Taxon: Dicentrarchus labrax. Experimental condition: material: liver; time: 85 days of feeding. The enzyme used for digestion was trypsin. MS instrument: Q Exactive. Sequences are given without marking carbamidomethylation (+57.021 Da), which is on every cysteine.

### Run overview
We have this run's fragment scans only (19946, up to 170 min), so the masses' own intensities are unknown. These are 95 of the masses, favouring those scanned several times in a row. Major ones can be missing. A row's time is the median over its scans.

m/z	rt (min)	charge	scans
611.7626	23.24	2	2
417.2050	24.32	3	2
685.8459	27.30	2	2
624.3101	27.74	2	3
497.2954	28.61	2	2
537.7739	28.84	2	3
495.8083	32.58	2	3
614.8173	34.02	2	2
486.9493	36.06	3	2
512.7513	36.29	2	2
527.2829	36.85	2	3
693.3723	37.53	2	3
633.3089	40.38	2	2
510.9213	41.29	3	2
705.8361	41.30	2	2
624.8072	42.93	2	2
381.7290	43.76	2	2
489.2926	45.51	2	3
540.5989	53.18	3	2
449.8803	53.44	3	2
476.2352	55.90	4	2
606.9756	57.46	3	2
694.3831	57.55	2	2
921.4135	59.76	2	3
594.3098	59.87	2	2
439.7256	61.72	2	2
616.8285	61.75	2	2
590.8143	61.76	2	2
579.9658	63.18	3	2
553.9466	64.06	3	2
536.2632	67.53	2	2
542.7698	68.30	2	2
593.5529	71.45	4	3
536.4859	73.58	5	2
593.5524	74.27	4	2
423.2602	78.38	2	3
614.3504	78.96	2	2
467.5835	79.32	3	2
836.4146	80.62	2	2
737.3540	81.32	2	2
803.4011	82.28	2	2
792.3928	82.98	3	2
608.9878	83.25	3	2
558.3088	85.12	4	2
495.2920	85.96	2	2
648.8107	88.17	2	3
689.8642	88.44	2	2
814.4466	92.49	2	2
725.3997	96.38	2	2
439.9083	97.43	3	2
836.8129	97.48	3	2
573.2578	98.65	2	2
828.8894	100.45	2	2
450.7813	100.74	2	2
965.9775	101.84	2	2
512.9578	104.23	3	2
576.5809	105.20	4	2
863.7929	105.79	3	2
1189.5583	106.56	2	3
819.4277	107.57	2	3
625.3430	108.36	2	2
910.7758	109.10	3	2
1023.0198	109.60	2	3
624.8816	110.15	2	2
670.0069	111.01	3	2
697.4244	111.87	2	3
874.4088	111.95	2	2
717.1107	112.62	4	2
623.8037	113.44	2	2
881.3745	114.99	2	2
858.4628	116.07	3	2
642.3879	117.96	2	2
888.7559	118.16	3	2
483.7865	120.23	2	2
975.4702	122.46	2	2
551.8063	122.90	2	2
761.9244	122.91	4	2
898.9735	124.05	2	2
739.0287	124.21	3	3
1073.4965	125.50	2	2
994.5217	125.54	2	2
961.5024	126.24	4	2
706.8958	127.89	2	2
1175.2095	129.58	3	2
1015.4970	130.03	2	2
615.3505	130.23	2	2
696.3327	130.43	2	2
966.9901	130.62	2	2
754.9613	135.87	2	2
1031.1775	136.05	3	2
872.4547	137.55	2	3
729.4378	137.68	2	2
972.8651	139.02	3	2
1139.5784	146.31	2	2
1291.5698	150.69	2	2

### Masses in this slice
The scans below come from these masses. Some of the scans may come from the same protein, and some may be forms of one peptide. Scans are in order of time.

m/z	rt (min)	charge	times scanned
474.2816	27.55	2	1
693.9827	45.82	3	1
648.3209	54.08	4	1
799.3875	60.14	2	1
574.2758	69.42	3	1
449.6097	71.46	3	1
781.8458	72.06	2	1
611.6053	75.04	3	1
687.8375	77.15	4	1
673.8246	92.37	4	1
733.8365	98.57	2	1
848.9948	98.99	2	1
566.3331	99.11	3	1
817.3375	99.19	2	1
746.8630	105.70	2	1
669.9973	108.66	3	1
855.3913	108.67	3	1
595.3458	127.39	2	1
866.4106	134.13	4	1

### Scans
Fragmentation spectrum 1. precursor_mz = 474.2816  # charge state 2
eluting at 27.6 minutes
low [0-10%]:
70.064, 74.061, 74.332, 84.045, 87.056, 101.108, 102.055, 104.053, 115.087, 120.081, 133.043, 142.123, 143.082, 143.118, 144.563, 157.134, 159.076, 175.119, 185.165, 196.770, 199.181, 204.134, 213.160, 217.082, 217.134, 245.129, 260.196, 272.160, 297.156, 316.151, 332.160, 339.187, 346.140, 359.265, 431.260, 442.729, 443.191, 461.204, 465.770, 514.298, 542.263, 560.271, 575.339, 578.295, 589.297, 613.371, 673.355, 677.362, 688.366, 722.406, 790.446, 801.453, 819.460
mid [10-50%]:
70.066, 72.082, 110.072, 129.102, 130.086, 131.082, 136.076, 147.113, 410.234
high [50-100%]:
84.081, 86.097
Ions assigned:
147.11	y1+ +K
260.20	y2+ +I
359.27	y3+ +V
575.34	y5+ +SE
722.41	y6+ +F
819.46	y7+ +P
410.23	y7++
589.30	b5+
688.37	b6+ +V
801.45	b7+ +I
129.10	y1-H2O+
130.09	y1-NH3+
101.11	a1+
465.77	prec-NH3++
185.17	internal VI-CO
213.16	internal VI
217.08	internal SE
217.13	internal PF-CO
245.13	internal PF
316.15	internal SEV
332.16	internal PFS
461.20	internal PFSE
560.27	internal PFSEV
673.36	internal PFSEVI
70.07	immonium P
72.08	immonium V
84.05	immonium E-H2O
84.08	immonium K-NH3
86.10	immonium L/I
102.06	immonium E
120.08	immonium F
Suggested sequence: KPFSEVIK
How sure: 0.99
Protein: Alanine aminotransferase 1 (si:ch211-217a12.1, A0A8C4NQU9)

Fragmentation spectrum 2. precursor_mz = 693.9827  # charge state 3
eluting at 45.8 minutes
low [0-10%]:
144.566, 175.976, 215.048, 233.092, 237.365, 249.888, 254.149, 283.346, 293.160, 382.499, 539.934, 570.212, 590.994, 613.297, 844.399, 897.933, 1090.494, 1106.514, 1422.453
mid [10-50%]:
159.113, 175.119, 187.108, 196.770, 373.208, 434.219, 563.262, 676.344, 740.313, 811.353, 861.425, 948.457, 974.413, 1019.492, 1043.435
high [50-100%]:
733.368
Ions assigned:
175.12	y1+ +R
434.22	y3+ +CV
563.26	y4+ +E
676.34	y5+ +I
733.37	y6+ +G
861.43	y7+ +Q
948.46	y8+ +S
1019.49	y9+ +A
570.21	b6+
740.31	b8+ +IG
811.35	b9+ +A
974.41	b10+ +Y
844.40	y7-NH3+
1043.44	b11-H2O+
Suggested sequence: ACGGHSIGAYSASQGIECVR
How sure: 0.99
Protein: Alanine aminotransferase 1 (si:ch211-217a12.1, A0A8C4NQU9)

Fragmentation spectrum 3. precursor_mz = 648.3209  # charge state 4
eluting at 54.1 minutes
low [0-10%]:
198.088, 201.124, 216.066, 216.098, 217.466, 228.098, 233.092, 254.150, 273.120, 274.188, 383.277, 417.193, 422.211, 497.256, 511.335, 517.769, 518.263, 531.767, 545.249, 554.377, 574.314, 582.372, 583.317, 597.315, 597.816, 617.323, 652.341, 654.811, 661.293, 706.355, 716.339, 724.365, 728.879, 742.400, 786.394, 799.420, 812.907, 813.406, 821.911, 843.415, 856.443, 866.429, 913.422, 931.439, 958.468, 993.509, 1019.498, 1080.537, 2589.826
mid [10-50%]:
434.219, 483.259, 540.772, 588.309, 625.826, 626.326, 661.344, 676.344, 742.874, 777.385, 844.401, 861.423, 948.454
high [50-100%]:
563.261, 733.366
Compared with scan 2, this peptide measures about 510.33 Da heavier. Recurring here: that scan's y3+, y4+, y5+, y6+, y7+, y8+ and y9+. Shifted by that mass: scan 2's b6+ to 1080.54 (b10+ here).
Ions assigned:
274.19	y2+ +VR
434.22	y3+ +C
563.26	y4+ +E
676.34	y5+ +I
733.37	y6+ +G
861.42	y7+ +Q
948.45	y8+ +S
1019.50	y9+ +A
383.28	b3+ +RIL
511.34	b4+ +Q
582.37	b5+ +A
742.40	b6+ +C
799.42	b7+ +G
856.44	b8+ +G
993.51	b9+ +H
497.26	b9++
1080.54	b10+ +S
540.77	b10++
597.32	b11++ +I
625.83	b12++ +G
661.34	b13++ +A
742.87	b14++ +Y
786.39	b15++ +S
821.91	b16++ +A
417.19	y3-NH3+
545.25	y4-H2O+
716.34	y6-NH3+
843.42	y7-H2O+
844.40	y7-NH3+
422.21	y7-H2O++
931.44	y8-NH3+
531.77	b10-H2O++
588.31	b11-H2O++
652.34	b13-H2O++
777.39	b15-H2O++
812.91	b16-H2O++
554.38	a5+
198.09	internal SQ-H2O
201.12	internal SI
216.10	internal SQ
273.12	internal SQG
597.82	b11++ isotope
626.33	b12++ isotope
813.41	b16-H2O++ isotope
Suggested sequence: RILQACGGHSIGAYSASQGIECVR
How sure: 0.99
Protein: Alanine aminotransferase 1 (si:ch211-217a12.1, A0A8C4NQU9)

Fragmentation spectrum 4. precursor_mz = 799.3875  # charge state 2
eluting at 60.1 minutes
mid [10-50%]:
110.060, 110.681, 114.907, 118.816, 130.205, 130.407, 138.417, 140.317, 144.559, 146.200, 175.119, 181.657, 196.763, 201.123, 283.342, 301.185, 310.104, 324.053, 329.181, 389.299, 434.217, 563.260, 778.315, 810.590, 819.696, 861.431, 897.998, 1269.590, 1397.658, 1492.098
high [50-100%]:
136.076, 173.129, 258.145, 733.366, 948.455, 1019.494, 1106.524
Against scan 2, this peptide measures about 482.17 Da lighter. Recurring here: that scan's y1+, y3+, y4+, y6+, y7+, y8+ and y9+. Moved by the same mass: that scan's b8+ to 258.15 (b3+ here), b9+ to 329.18 (b4+ here).
Ions assigned:
175.12	y1+ +R
434.22	y3+ +CV
563.26	y4+ +E
733.37	y6+ +GI
861.43	y7+ +Q
948.46	y8+ +S
1019.49	y9+ +A
1106.52	y10+ +S
1269.59	y11+ +Y
1397.66	y13+ +GA
201.12	b2+ +SI
258.15	b3+ +G
329.18	b4+ +A
173.13	a2+
301.19	a4+
136.08	immonium Y
Suggested sequence: SIGAYSASQGIECVR
How sure: 0.99
Protein: Alanine aminotransferase 1 (si:ch211-217a12.1, A0A8C4NQU9)

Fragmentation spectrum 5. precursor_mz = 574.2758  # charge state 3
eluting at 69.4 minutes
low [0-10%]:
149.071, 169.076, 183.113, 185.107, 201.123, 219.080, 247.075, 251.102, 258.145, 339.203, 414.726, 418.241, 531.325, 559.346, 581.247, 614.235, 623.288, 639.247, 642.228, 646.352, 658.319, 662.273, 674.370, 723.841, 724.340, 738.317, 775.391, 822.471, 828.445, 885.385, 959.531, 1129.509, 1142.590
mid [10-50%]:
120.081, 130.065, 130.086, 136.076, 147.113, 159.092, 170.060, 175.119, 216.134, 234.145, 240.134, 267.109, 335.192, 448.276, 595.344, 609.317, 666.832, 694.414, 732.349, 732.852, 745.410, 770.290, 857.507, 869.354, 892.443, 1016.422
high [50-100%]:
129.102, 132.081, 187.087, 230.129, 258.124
Ions assigned:
147.11	y1+ +K
234.15	y2+ +S
335.19	y3+ +T
448.28	y4+ +L
595.34	y5+ +F
694.41	y6+ +V
822.47	y7+ +Q
959.53	y8+ +H
609.32	y11++ +GSN
666.83	y12++ +D
732.35	y13++ +M
258.12	b2+ +AW
129.10	y1-H2O+
130.09	y1-NH3+
216.13	y2-H2O+
1142.59	y10-H2O+
658.32	y12-NH3++
723.84	y13-NH3++
230.13	a2+
219.08	internal MD-CO
247.08	internal MD
120.08	immonium F
724.34	y13-NH3++ isotope
732.85	y13++ isotope
Suggested sequence: AWMDGSNHQVFLTSK
How sure: 0.99
Protein: Low density lipoprotein receptor-related protein 1Ab (LOC127376798, A0A8C4EJQ8)

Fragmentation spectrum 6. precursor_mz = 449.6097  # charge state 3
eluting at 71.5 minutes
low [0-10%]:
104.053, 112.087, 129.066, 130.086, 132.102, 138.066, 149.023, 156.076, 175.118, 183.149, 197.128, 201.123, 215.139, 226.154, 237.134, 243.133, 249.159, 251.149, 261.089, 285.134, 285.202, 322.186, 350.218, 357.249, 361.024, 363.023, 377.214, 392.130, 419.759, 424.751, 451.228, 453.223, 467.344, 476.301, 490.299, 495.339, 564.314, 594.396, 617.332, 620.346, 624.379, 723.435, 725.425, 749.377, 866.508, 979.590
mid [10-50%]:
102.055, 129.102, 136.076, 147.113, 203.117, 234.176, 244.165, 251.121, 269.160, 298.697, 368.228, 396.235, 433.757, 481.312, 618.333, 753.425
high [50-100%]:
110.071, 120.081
Ions assigned:
132.10	y1+ +I
269.16	y2+ +H
368.23	y3+ +V
481.31	y4+ +I
594.40	y5+ +I
723.44	y6+ +E
285.20	b2+ +RK
495.34	b4+ +PL
624.38	b5+ +E
753.43	b6+ +E
377.21	b6++
866.51	b7+ +I
433.76	b7++
979.59	b8+ +I
490.30	b8++
251.15	y2-H2O+
350.22	y3-H2O+
424.75	b7-H2O++
467.34	a4+
725.43	a6+
102.06	immonium E
110.07	immonium H
112.09	immonium R-NH3
Suggested sequence: RKPLEEIIVHI
How sure: 0.99
Protein: iodotyrosine deiodinase (iyd, A0A8C4E0C5)

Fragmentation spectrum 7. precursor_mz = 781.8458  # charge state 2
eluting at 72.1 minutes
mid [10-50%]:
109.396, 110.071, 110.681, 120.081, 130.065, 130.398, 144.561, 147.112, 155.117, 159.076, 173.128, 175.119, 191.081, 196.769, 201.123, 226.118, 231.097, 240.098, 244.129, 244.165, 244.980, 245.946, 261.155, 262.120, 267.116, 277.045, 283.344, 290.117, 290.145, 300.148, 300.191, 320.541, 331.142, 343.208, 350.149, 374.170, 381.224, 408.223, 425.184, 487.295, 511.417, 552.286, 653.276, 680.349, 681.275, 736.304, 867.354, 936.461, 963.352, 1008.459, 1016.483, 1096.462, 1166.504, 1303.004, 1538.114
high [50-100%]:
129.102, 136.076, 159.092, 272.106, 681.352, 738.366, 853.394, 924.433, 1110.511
Ions assigned:
147.11	y1+ +K
244.17	y2+ +P
381.22	y3+ +H
552.29	y5+ +GN
738.37	y6+ +W
853.39	y7+ +D
924.43	y8+ +A
1110.51	y9+ +W
159.08	b2+ +GT
290.12	b3+ +M
129.10	y1-H2O+
272.11	b3-H2O+
262.12	a3+
110.07	immonium H
136.08	immonium Y
159.09	immonium W
Suggested sequence: GTMYWADWGNHPK
How sure: 0.99
Protein: Low density lipoprotein receptor-related protein 1Ab (LOC127376798, A0A8C4EJQ8)

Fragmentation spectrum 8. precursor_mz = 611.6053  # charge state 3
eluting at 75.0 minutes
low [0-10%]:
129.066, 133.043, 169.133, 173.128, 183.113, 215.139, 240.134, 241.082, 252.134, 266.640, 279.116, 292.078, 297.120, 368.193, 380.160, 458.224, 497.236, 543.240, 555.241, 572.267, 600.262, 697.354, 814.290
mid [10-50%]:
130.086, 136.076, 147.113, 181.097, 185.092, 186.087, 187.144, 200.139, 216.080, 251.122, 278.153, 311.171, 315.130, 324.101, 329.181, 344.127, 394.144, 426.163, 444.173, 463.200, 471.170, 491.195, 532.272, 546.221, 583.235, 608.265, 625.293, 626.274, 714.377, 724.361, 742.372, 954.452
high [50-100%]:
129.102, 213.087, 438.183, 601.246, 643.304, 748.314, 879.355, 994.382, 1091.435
Ions assigned:
147.11	y1+ +K
278.15	y2+ +M
438.18	y3+ +C
601.25	y4+ +Y
748.31	y5+ +F
879.36	y6+ +M
994.38	y7+ +D
1091.44	y8+ +P
546.22	y8++
200.14	b2+ +AK
329.18	b3+ +E
458.22	b4+ +E
643.30	b6+ +GQ
742.37	b7+ +V
954.45	b9+ +PD
129.10	y1-H2O+
130.09	y1-NH3+
583.24	y4-H2O+
183.11	b2-NH3+
311.17	b3-H2O+
497.24	b5-H2O+
625.29	b6-H2O+
626.27	b6-NH3+
724.36	b7-H2O+
608.27	b11-NH3++
714.38	a7+
185.09	internal PD-CO
186.09	internal GQ
213.09	internal PD
251.12	internal MF-CO
279.12	internal MF
292.08	internal CM
297.12	internal EGQ-H2O
315.13	internal EGQ
324.10	internal YC
344.13	internal PDM
394.14	internal DMF
444.17	internal EEGQ
471.17	internal FYC
491.20	internal PDMF
814.29	internal PDMFYC
133.04	immonium C(cam)
136.08	immonium Y
Suggested sequence: AKEEGQVPDMFYCMK
How sure: 0.99
Protein: Alanine aminotransferase 1 (si:ch211-217a12.1, A0A8C4NQU9)

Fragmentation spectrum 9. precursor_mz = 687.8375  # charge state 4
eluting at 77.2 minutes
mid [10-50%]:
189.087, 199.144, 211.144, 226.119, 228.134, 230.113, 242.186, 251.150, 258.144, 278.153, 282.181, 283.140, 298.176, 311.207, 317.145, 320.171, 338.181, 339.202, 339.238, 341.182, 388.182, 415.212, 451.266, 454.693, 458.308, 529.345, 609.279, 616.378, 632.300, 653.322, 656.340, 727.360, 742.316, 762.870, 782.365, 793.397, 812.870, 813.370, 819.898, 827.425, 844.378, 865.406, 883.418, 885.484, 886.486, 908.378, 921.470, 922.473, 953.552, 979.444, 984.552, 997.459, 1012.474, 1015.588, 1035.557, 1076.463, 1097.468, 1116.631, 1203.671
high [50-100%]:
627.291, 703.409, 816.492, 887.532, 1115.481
Ions assigned:
278.15	y2+ +MK
415.21	y3+ +H
627.29	y5+ +PD
742.32	y6+ +D
1115.48	y9+ +PFE
727.36	y12++ +PIK
819.90	y14++ +NA
338.18	b3+ +SIH
451.27	b4+ +L
653.32	b6+ +SD
782.37	b7+ +E
883.42	b8+ +T
997.46	b9+ +N
609.28	y5-H2O+
1097.47	y9-H2O+
320.17	b3-H2O+
865.41	b8-H2O+
979.44	b9-H2O+
282.18	internal API
283.14	internal NAP
339.24	internal PIK
Suggested sequence: SIHLSDETNLNAPIKPFEDPDHMK
How sure: 0.99
Protein: Low density lipoprotein receptor-related protein 1Ab (LOC127376798, A0A8C4EJQ8)

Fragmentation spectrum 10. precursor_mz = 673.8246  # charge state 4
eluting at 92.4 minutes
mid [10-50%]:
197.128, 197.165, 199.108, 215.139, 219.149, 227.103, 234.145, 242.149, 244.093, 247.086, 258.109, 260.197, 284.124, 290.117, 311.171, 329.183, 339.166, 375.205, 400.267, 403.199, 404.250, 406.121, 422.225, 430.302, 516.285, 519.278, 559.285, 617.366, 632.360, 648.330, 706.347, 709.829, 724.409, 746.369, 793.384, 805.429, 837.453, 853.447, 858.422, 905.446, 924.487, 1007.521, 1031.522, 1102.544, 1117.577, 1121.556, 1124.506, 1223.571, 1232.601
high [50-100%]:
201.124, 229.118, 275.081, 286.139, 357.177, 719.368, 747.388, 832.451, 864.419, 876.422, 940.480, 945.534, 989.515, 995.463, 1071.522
Ions assigned:
234.15	y2+ +SK
422.23	y4+ +ST
559.29	y5+ +H
706.35	y6+ +F
793.38	y7+ +S
864.42	y8+ +A
995.46	y9+ +M
1124.51	y10+ +E
1223.57	y11+ +V
617.37	b5+
805.43	b7+ +MG
1031.52	b9+ +PE
Suggested sequence: KVLFEMGPEYSSTVEMASFHSTSK
How sure: 0.99
Protein: Alanine aminotransferase 1 (si:ch211-217a12.1, A0A8C4NQU9)
Looks chimeric with: NCM[Oxidation]SEFMGLIK (2+, m/z 673.30): y2+ 260.20, b2+ 275.08, y4+ 430.30, y7+ 837.45, y8+ 924.49, y9+ 1071.52

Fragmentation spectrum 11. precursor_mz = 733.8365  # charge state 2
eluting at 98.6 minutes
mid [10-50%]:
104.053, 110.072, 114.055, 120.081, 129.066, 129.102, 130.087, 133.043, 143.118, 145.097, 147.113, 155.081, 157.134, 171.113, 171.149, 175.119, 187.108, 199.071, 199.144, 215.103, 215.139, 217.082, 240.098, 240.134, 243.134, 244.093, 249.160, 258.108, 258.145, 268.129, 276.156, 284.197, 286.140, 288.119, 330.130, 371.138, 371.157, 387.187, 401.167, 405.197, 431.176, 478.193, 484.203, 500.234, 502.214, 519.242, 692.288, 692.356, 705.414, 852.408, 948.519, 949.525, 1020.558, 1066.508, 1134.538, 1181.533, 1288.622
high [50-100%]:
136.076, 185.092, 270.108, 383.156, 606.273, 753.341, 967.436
Ions assigned:
147.11	y1+ +K
276.16	y2+ +E
405.20	y3+ +E
519.24	y4+ +N
606.27	y5+ +S
753.34	y6+ +F
852.41	y7+ +V
967.44	y8+ +D
1066.51	y9+ +V
1181.53	y10+ +D
114.06	b1+ +[Acetyl]-A
185.09	b2+ +A
286.14	b3+ +T
401.17	b4+ +D
500.23	b5+ +V
129.10	y1-H2O+
130.09	y1-NH3+
387.19	y3-H2O+
502.21	y4-NH3+
268.13	b3-H2O+
383.16	b4-H2O+
258.15	a3+
187.11	internal DV-CO
199.07	internal TD-H2O
215.10	internal DV
217.08	internal TD
244.09	internal NE
270.11	internal ATD-H2O
288.12	internal ATD
330.13	internal DVD
431.18	internal TDVD
478.19	internal FSNE
120.08	immonium F
Suggested sequence: [Acetyl]-AATDVDVFSNEEK
How sure: 0.99
Protein: Septin (A0A8P4KTQ7)

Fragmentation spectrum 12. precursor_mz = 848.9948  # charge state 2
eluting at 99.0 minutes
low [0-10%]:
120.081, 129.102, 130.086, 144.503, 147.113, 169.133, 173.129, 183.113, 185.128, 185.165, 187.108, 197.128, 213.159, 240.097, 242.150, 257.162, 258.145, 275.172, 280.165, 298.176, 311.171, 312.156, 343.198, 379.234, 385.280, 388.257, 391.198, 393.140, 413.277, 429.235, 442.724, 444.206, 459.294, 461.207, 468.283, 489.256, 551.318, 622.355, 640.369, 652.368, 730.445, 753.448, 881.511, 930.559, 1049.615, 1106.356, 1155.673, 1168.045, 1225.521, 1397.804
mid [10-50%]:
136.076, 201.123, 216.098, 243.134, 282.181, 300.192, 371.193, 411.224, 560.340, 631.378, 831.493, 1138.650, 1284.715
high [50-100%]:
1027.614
Ions assigned:
147.11	y1+ +K
275.17	y2+ +Q
388.26	y3+ +I
459.29	y4+ +A
560.34	y5+ +T
631.38	y6+ +A
730.45	y7+ +V
831.49	y8+ +T
930.56	y9+ +V
1027.61	y10+ +P
1155.67	y11+ +Q
1284.72	y12+ +E
1397.80	y13+ +L
201.12	b2+ +LS
300.19	b3+ +V
413.28	b4+ +L
129.10	y1-H2O+
130.09	y1-NH3+
257.16	y2-H2O+
258.15	y2-NH3+
1138.65	y11-NH3+
183.11	b2-H2O+
282.18	b3-H2O+
652.37	b6-H2O+
173.13	a2+
385.28	a4+
169.13	internal PV-CO
185.13	internal AI
185.17	internal VL-CO
187.11	internal SV
197.13	internal PV
213.16	internal VL
242.15	internal IQ
243.13	internal LE
280.17	internal PVT-H2O
298.18	internal PVT
343.20	internal VATA
371.19	internal LEQ
429.24	internal SVLE
468.28	internal PVTVA
Suggested sequence: LSVLEQPVTVATAIQK
How sure: 0.99
Protein: NIF3-like protein 1 (nif3l1, A0A8C4DXX1)

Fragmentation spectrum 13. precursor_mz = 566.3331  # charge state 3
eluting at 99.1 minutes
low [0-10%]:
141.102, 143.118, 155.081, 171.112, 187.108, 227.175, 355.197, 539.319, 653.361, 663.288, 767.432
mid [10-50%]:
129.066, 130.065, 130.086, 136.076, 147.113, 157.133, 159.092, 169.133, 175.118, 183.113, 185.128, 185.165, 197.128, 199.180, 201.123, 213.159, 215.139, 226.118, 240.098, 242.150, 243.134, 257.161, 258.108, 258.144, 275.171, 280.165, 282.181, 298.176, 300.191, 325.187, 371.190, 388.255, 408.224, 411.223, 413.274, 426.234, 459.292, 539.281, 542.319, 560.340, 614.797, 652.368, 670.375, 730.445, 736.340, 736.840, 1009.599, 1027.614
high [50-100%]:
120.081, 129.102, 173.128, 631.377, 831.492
The same neutral mass as scan 12, in a different charge state and at about the same time. Shared peaks include that scan's y2+, y3+, y4+, y5+, y6+, y7+, y8+ and y10+.
Ions assigned:
147.11	y1+ +K
275.17	y2+ +Q
388.26	y3+ +I
459.29	y4+ +A
560.34	y5+ +T
631.38	y6+ +A
730.45	y7+ +V
831.49	y8+ +T
1027.61	y10+ +PV
201.12	b2+ +LS
300.19	b3+ +V
413.27	b4+ +L
542.32	b5+ +E
670.38	b6+ +Q
767.43	b7+ +P
129.10	y1-H2O+
130.09	y1-NH3+
257.16	y2-H2O+
258.14	y2-NH3+
1009.60	y10-H2O+
183.11	b2-H2O+
282.18	b3-H2O+
652.37	b6-H2O+
173.13	a2+
143.12	internal VA-CO
157.13	internal AI-CO
169.13	internal PV-CO
171.11	internal VA
185.13	internal AI
185.17	internal VL-CO
187.11	internal SV
197.13	internal PV
213.16	internal VL
215.14	internal LE-CO
226.12	internal QP
240.10	internal EQ-H2O
242.15	internal IQ
243.13	internal LE
258.11	internal EQ
280.17	internal PVT-H2O
298.18	internal PVT
325.19	internal QPV
371.19	internal LEQ
426.23	internal QPVT
Suggested sequence: LSVLEQPVTVATAIQK
How sure: 0.99
Protein: NIF3-like protein 1 (nif3l1, A0A8C4DXX1)

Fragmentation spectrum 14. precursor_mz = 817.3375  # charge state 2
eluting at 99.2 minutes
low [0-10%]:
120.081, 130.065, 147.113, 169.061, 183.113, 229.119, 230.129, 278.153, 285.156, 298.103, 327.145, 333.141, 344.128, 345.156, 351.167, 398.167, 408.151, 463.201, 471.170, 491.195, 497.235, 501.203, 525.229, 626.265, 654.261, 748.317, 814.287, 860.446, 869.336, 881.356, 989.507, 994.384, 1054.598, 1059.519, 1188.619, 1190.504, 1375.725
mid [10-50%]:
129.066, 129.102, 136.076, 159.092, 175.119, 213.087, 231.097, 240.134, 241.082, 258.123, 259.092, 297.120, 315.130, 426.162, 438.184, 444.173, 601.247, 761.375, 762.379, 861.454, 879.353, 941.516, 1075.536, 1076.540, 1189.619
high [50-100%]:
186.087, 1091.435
Compared with scan 8, the neutral mass is about 199.13 Da lighter. Shared peaks include that scan's y1+, y2+, y3+, y4+, y5+, y6+, y7+ and y8+. Shifted by that mass: that scan's b4+ to 259.09 (b2+ here), b6+ to 444.17 (b4+ here).
Ions assigned:
147.11	y1+ +K
278.15	y2+ +M
438.18	y3+ +C
601.25	y4+ +Y
748.32	y5+ +F
879.35	y6+ +M
994.38	y7+ +D
1091.44	y8+ +P
1190.50	y9+ +V
259.09	b2+ +EE
444.17	b4+ +GQ
129.10	y1-H2O+
241.08	b2-H2O+
298.10	b3-H2O+
426.16	b4-H2O+
525.23	b5-H2O+
869.34	b8-NH3+
231.10	a2+
285.16	internal GQV
297.12	internal EGQ-H2O
315.13	internal EGQ
344.13	internal PDM
471.17	internal FYC
491.20	internal PDMF
654.26	internal PDMFY
814.29	internal PDMFYC
120.08	immonium F
136.08	immonium Y
Suggested sequence: EEGQVPDMFYCMK
How sure: 0.99
Protein: Alanine aminotransferase 1 (si:ch211-217a12.1, A0A8C4NQU9)

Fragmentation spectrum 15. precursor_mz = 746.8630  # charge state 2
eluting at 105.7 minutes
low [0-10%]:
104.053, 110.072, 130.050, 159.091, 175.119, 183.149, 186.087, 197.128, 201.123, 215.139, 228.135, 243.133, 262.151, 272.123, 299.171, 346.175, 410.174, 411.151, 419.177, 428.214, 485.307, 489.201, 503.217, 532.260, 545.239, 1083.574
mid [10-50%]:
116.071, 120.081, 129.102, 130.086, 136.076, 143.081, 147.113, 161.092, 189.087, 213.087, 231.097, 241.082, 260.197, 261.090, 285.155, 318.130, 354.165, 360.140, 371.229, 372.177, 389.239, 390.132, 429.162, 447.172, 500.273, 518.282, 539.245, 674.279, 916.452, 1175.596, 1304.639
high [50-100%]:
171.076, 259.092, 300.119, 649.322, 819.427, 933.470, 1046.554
Ions assigned:
147.11	y1+ +K
260.20	y2+ +L
389.24	y3+ +E
518.28	y4+ +E
649.32	y5+ +M
819.43	y7+ +AV
933.47	y8+ +N
1046.55	y9+ +L
1175.60	y10+ +E
1304.64	y11+ +E
189.09	b2+ +ST
318.13	b3+ +E
447.17	b4+ +E
129.10	y1-H2O+
130.09	y1-NH3+
371.23	y3-H2O+
500.27	y4-H2O+
916.45	y8-NH3+
171.08	b2-H2O+
300.12	b3-H2O+
429.16	b4-H2O+
161.09	a2+
419.18	a4+
186.09	internal NA
213.09	internal TE-H2O
215.14	internal EL-CO
228.14	internal LN
231.10	internal TE
241.08	internal EE-H2O
243.13	internal EL
259.09	internal EE
261.09	internal ME
285.16	internal NAV
299.17	internal LNA
354.17	internal EEL-H2O
360.14	internal TEE
372.18	internal EEL
390.13	internal MEE
428.21	internal ELNA
489.20	internal VMEE
503.22	internal MEEL
104.05	immonium M
Suggested sequence: STEELNAVMEELK
How sure: 0.99
Protein: NIF3-like protein 1 (nif3l1, A0A8C4DXX1)

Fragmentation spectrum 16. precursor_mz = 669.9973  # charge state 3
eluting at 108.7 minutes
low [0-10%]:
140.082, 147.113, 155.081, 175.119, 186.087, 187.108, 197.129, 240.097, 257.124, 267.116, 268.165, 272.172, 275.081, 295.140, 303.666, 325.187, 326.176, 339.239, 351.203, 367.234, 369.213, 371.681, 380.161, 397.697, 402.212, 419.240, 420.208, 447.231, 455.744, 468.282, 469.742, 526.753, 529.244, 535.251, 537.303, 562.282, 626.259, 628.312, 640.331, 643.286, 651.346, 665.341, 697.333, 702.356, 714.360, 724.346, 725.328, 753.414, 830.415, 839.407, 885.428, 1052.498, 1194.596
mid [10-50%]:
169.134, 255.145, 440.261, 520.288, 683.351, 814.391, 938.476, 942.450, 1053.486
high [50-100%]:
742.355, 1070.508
Ions assigned:
175.12	y1+ +R
272.17	y2+ +P
419.24	y3+ +F
520.29	y4+ +T
683.35	y5+ +Y
814.39	y6+ +M
885.43	y7+ +A
942.45	y8+ +G
1070.51	y9+ +Q
197.13	b2+ +VP
367.23	b4+ +GI
468.28	b5+ +T
628.31	b6+ +C
742.36	b7+ +N
839.41	b8+ +P
938.48	b9+ +V
1194.60	b12+ +QGA
255.15	y2-NH3+
402.21	y3-NH3+
665.34	y5-H2O+
1052.50	y9-H2O+
1053.49	y9-NH3+
526.75	y9-H2O++
724.35	b7-H2O+
725.33	b7-NH3+
169.13	a2+
339.24	a4+
714.36	a7+
155.08	internal PG
186.09	internal QG
257.12	internal QGA
268.17	internal PGI
275.08	internal CN
325.19	internal PVQ
369.21	internal PGIT
529.24	internal PGITC
643.29	internal PGITCN
Suggested sequence: VPGITCNPVQGAMYTFPR
How sure: 0.95
Protein: Alanine aminotransferase 1 (si:ch211-217a12.1, A0A8C4NQU9)

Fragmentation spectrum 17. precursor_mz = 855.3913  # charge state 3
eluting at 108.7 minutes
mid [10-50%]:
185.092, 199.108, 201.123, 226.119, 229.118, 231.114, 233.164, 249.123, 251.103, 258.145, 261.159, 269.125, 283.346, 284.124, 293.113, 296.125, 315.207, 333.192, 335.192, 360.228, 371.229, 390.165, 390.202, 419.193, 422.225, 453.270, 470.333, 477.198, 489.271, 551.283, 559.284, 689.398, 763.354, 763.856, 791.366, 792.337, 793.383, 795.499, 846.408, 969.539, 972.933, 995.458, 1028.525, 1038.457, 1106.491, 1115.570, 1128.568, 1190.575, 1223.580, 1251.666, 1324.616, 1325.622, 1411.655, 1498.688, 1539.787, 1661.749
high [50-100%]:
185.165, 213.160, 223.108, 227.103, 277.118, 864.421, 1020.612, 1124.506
Against scan 10, this peptide measures about 128.12 Da lighter. Recurring here: scan 10's y4+, y5+, y7+, y8+, y9+, y10+ and y11+.
Ions assigned:
335.19	y3+ +TSK
422.23	y4+ +S
559.28	y5+ +H
793.38	y7+ +SF
864.42	y8+ +A
995.46	y9+ +M
1124.51	y10+ +E
1223.58	y11+ +V
1324.62	y12+ +T
1411.66	y13+ +S
1498.69	y14+ +S
1661.75	y15+ +Y
972.93	y18++ +GPE
1038.46	y19++ +M
213.16	b2+ +VL
360.23	b3+ +F
489.27	b4+ +E
846.41	y8-H2O+
1106.49	y10-H2O+
185.17	a2+
199.11	internal PE-CO
201.12	internal TV
223.11	internal YS-CO
227.10	internal PE
229.12	internal VE
233.16	internal LF-CO
249.12	internal FE-CO
251.10	internal YS
261.16	internal LF
277.12	internal FE
284.12	internal GPE
293.11	internal EY
390.17	internal PEY
390.20	internal LFE
477.20	internal PEYS
1325.62	y12+ isotope
Suggested sequence: VLFEMGPEYSSTVEMASFHSTSK
How sure: 0.99
Protein: Alanine aminotransferase 1 (si:ch211-217a12.1, A0A8C4NQU9)

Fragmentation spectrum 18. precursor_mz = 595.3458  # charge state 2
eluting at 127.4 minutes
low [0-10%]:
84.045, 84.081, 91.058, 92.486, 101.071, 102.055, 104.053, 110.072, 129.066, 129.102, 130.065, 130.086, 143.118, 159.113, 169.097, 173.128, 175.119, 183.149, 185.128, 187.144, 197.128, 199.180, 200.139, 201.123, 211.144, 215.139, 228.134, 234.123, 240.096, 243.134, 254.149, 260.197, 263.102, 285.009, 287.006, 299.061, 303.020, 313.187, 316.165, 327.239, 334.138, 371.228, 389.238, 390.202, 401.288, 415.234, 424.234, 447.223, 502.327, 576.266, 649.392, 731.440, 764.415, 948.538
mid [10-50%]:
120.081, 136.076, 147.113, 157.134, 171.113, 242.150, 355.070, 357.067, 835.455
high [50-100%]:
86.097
Ions assigned:
147.11	y1+ +K
260.20	y2+ +I
389.24	y3+ +E
502.33	y4+ +L
649.39	y5+ +F
764.42	y6+ +D
835.46	y7+ +A
948.54	y8+ +I
171.11	b2+ +LG
242.15	b3+ +A
129.10	y1-H2O+
130.09	y1-NH3+
371.23	y3-H2O+
143.12	a2+
101.07	internal GA-CO
129.07	internal GA
157.13	internal AI-CO
185.13	internal AI
215.14	internal LE-CO
243.13	internal LE
263.10	internal DF
313.19	internal GAIA
334.14	internal ADF
390.20	internal FLE
447.22	internal IADF
84.05	immonium E-H2O
84.08	immonium K-NH3
86.10	immonium L/I
102.06	immonium E
120.08	immonium F
Suggested sequence: LGAIADFLEIK
How sure: 0.99
Protein: Serine/threonine-protein kinase Sgk1 (sgk2a, A0A8C4H9M9)

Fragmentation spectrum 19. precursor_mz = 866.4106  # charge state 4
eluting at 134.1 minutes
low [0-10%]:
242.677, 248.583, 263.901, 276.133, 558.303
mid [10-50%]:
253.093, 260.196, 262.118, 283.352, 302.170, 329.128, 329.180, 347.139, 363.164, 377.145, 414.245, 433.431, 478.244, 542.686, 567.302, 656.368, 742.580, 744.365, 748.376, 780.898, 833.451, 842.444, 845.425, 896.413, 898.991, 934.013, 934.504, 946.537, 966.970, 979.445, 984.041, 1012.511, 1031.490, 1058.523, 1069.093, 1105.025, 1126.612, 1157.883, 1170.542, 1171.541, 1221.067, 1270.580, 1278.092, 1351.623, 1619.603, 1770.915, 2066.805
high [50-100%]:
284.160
Ions assigned:
780.90	y13++
845.43	y14++ +E
966.97	y16++ +NE
1031.49	y17++ +E
1105.03	y18++ +F
1170.54	y19++ +M
1221.07	y20++ +T
1278.09	y21++ +N
1351.62	y22++ +F
302.17	b3+ +STL
284.16	b3-H2O+
744.37	b7-NH3+
329.13	internal MNT-H2O
329.18	internal NTL
347.14	internal MNT
363.16	internal FNT
Suggested sequence: STLMNTLFNTMFENEEASHYQNGVYLRPR
How sure: 0.90
Protein: Septin (A0A8P4KTQ7)

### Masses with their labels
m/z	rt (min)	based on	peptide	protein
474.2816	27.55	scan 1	KPFSEVIK	si:ch211-217a12.1
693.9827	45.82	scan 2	ACGGHSIGAYSASQGIECVR	si:ch211-217a12.1
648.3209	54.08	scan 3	RILQACGGHSIGAYSASQGIECVR	si:ch211-217a12.1
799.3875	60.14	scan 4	SIGAYSASQGIECVR	si:ch211-217a12.1
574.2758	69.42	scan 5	AWMDGSNHQVFLTSK	Low density lipoprotein receptor-related protein 1Ab (A0A8C4EJQ8)
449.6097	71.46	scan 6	RKPLEEIIVHI	iyd
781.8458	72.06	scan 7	GTMYWADWGNHPK	Low density lipoprotein receptor-related protein 1Ab (A0A8C4EJQ8)
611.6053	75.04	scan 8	AKEEGQVPDMFYCMK	si:ch211-217a12.1
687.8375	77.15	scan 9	SIHLSDETNLNAPIKPFEDPDHMK	Low density lipoprotein receptor-related protein 1Ab (A0A8C4EJQ8)
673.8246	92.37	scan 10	KVLFEMGPEYSSTVEMASFHSTSK	si:ch211-217a12.1
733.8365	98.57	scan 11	[Acetyl]-AATDVDVFSNEEK	Septin (A0A8P4KTQ7)
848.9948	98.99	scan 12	LSVLEQPVTVATAIQK	nif3l1
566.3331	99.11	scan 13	LSVLEQPVTVATAIQK	nif3l1
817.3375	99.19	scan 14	EEGQVPDMFYCMK	si:ch211-217a12.1
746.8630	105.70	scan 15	STEELNAVMEELK	nif3l1
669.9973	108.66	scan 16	VPGITCNPVQGAMYTFPR	si:ch211-217a12.1
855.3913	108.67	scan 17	VLFEMGPEYSSTVEMASFHSTSK	si:ch211-217a12.1
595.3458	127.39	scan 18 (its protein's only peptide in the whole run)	LGAIADFLEIK	sgk2a (rests on one peptide)
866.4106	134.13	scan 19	STLMNTLFNTMFENEEASHYQNGVYLRPR	Septin (A0A8P4KTQ7)

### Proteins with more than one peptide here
- Scans 1, 2, 3, 4, 8, 10, 14, 16 and 17: 9 peptides of Alanine aminotransferase 1 (si:ch211-217a12.1, A0A8C4NQU9). These scans cover residues 111-118, 163-186, 344-367, 453-470 and 481-495 of its 549 residues.
- Scans 5, 7 and 9: 3 peptides of Low density lipoprotein receptor-related protein 1Ab (LOC127376798, A0A8C4EJQ8). These scans cover residues 689-703, 2210-2233 and 4019-4031 of its 4566 residues.
- Scans 11 and 19: 2 peptides of Septin (A0A8P4KTQ7). These scans cover residues 2-14 and 56-84 of its 465 residues.
- Scans 12, 13 and 15: 2 peptides of NIF3-like protein 1 (nif3l1, A0A8C4DXX1). These scans cover residues 231-243 and 309-324 of its 433 residues.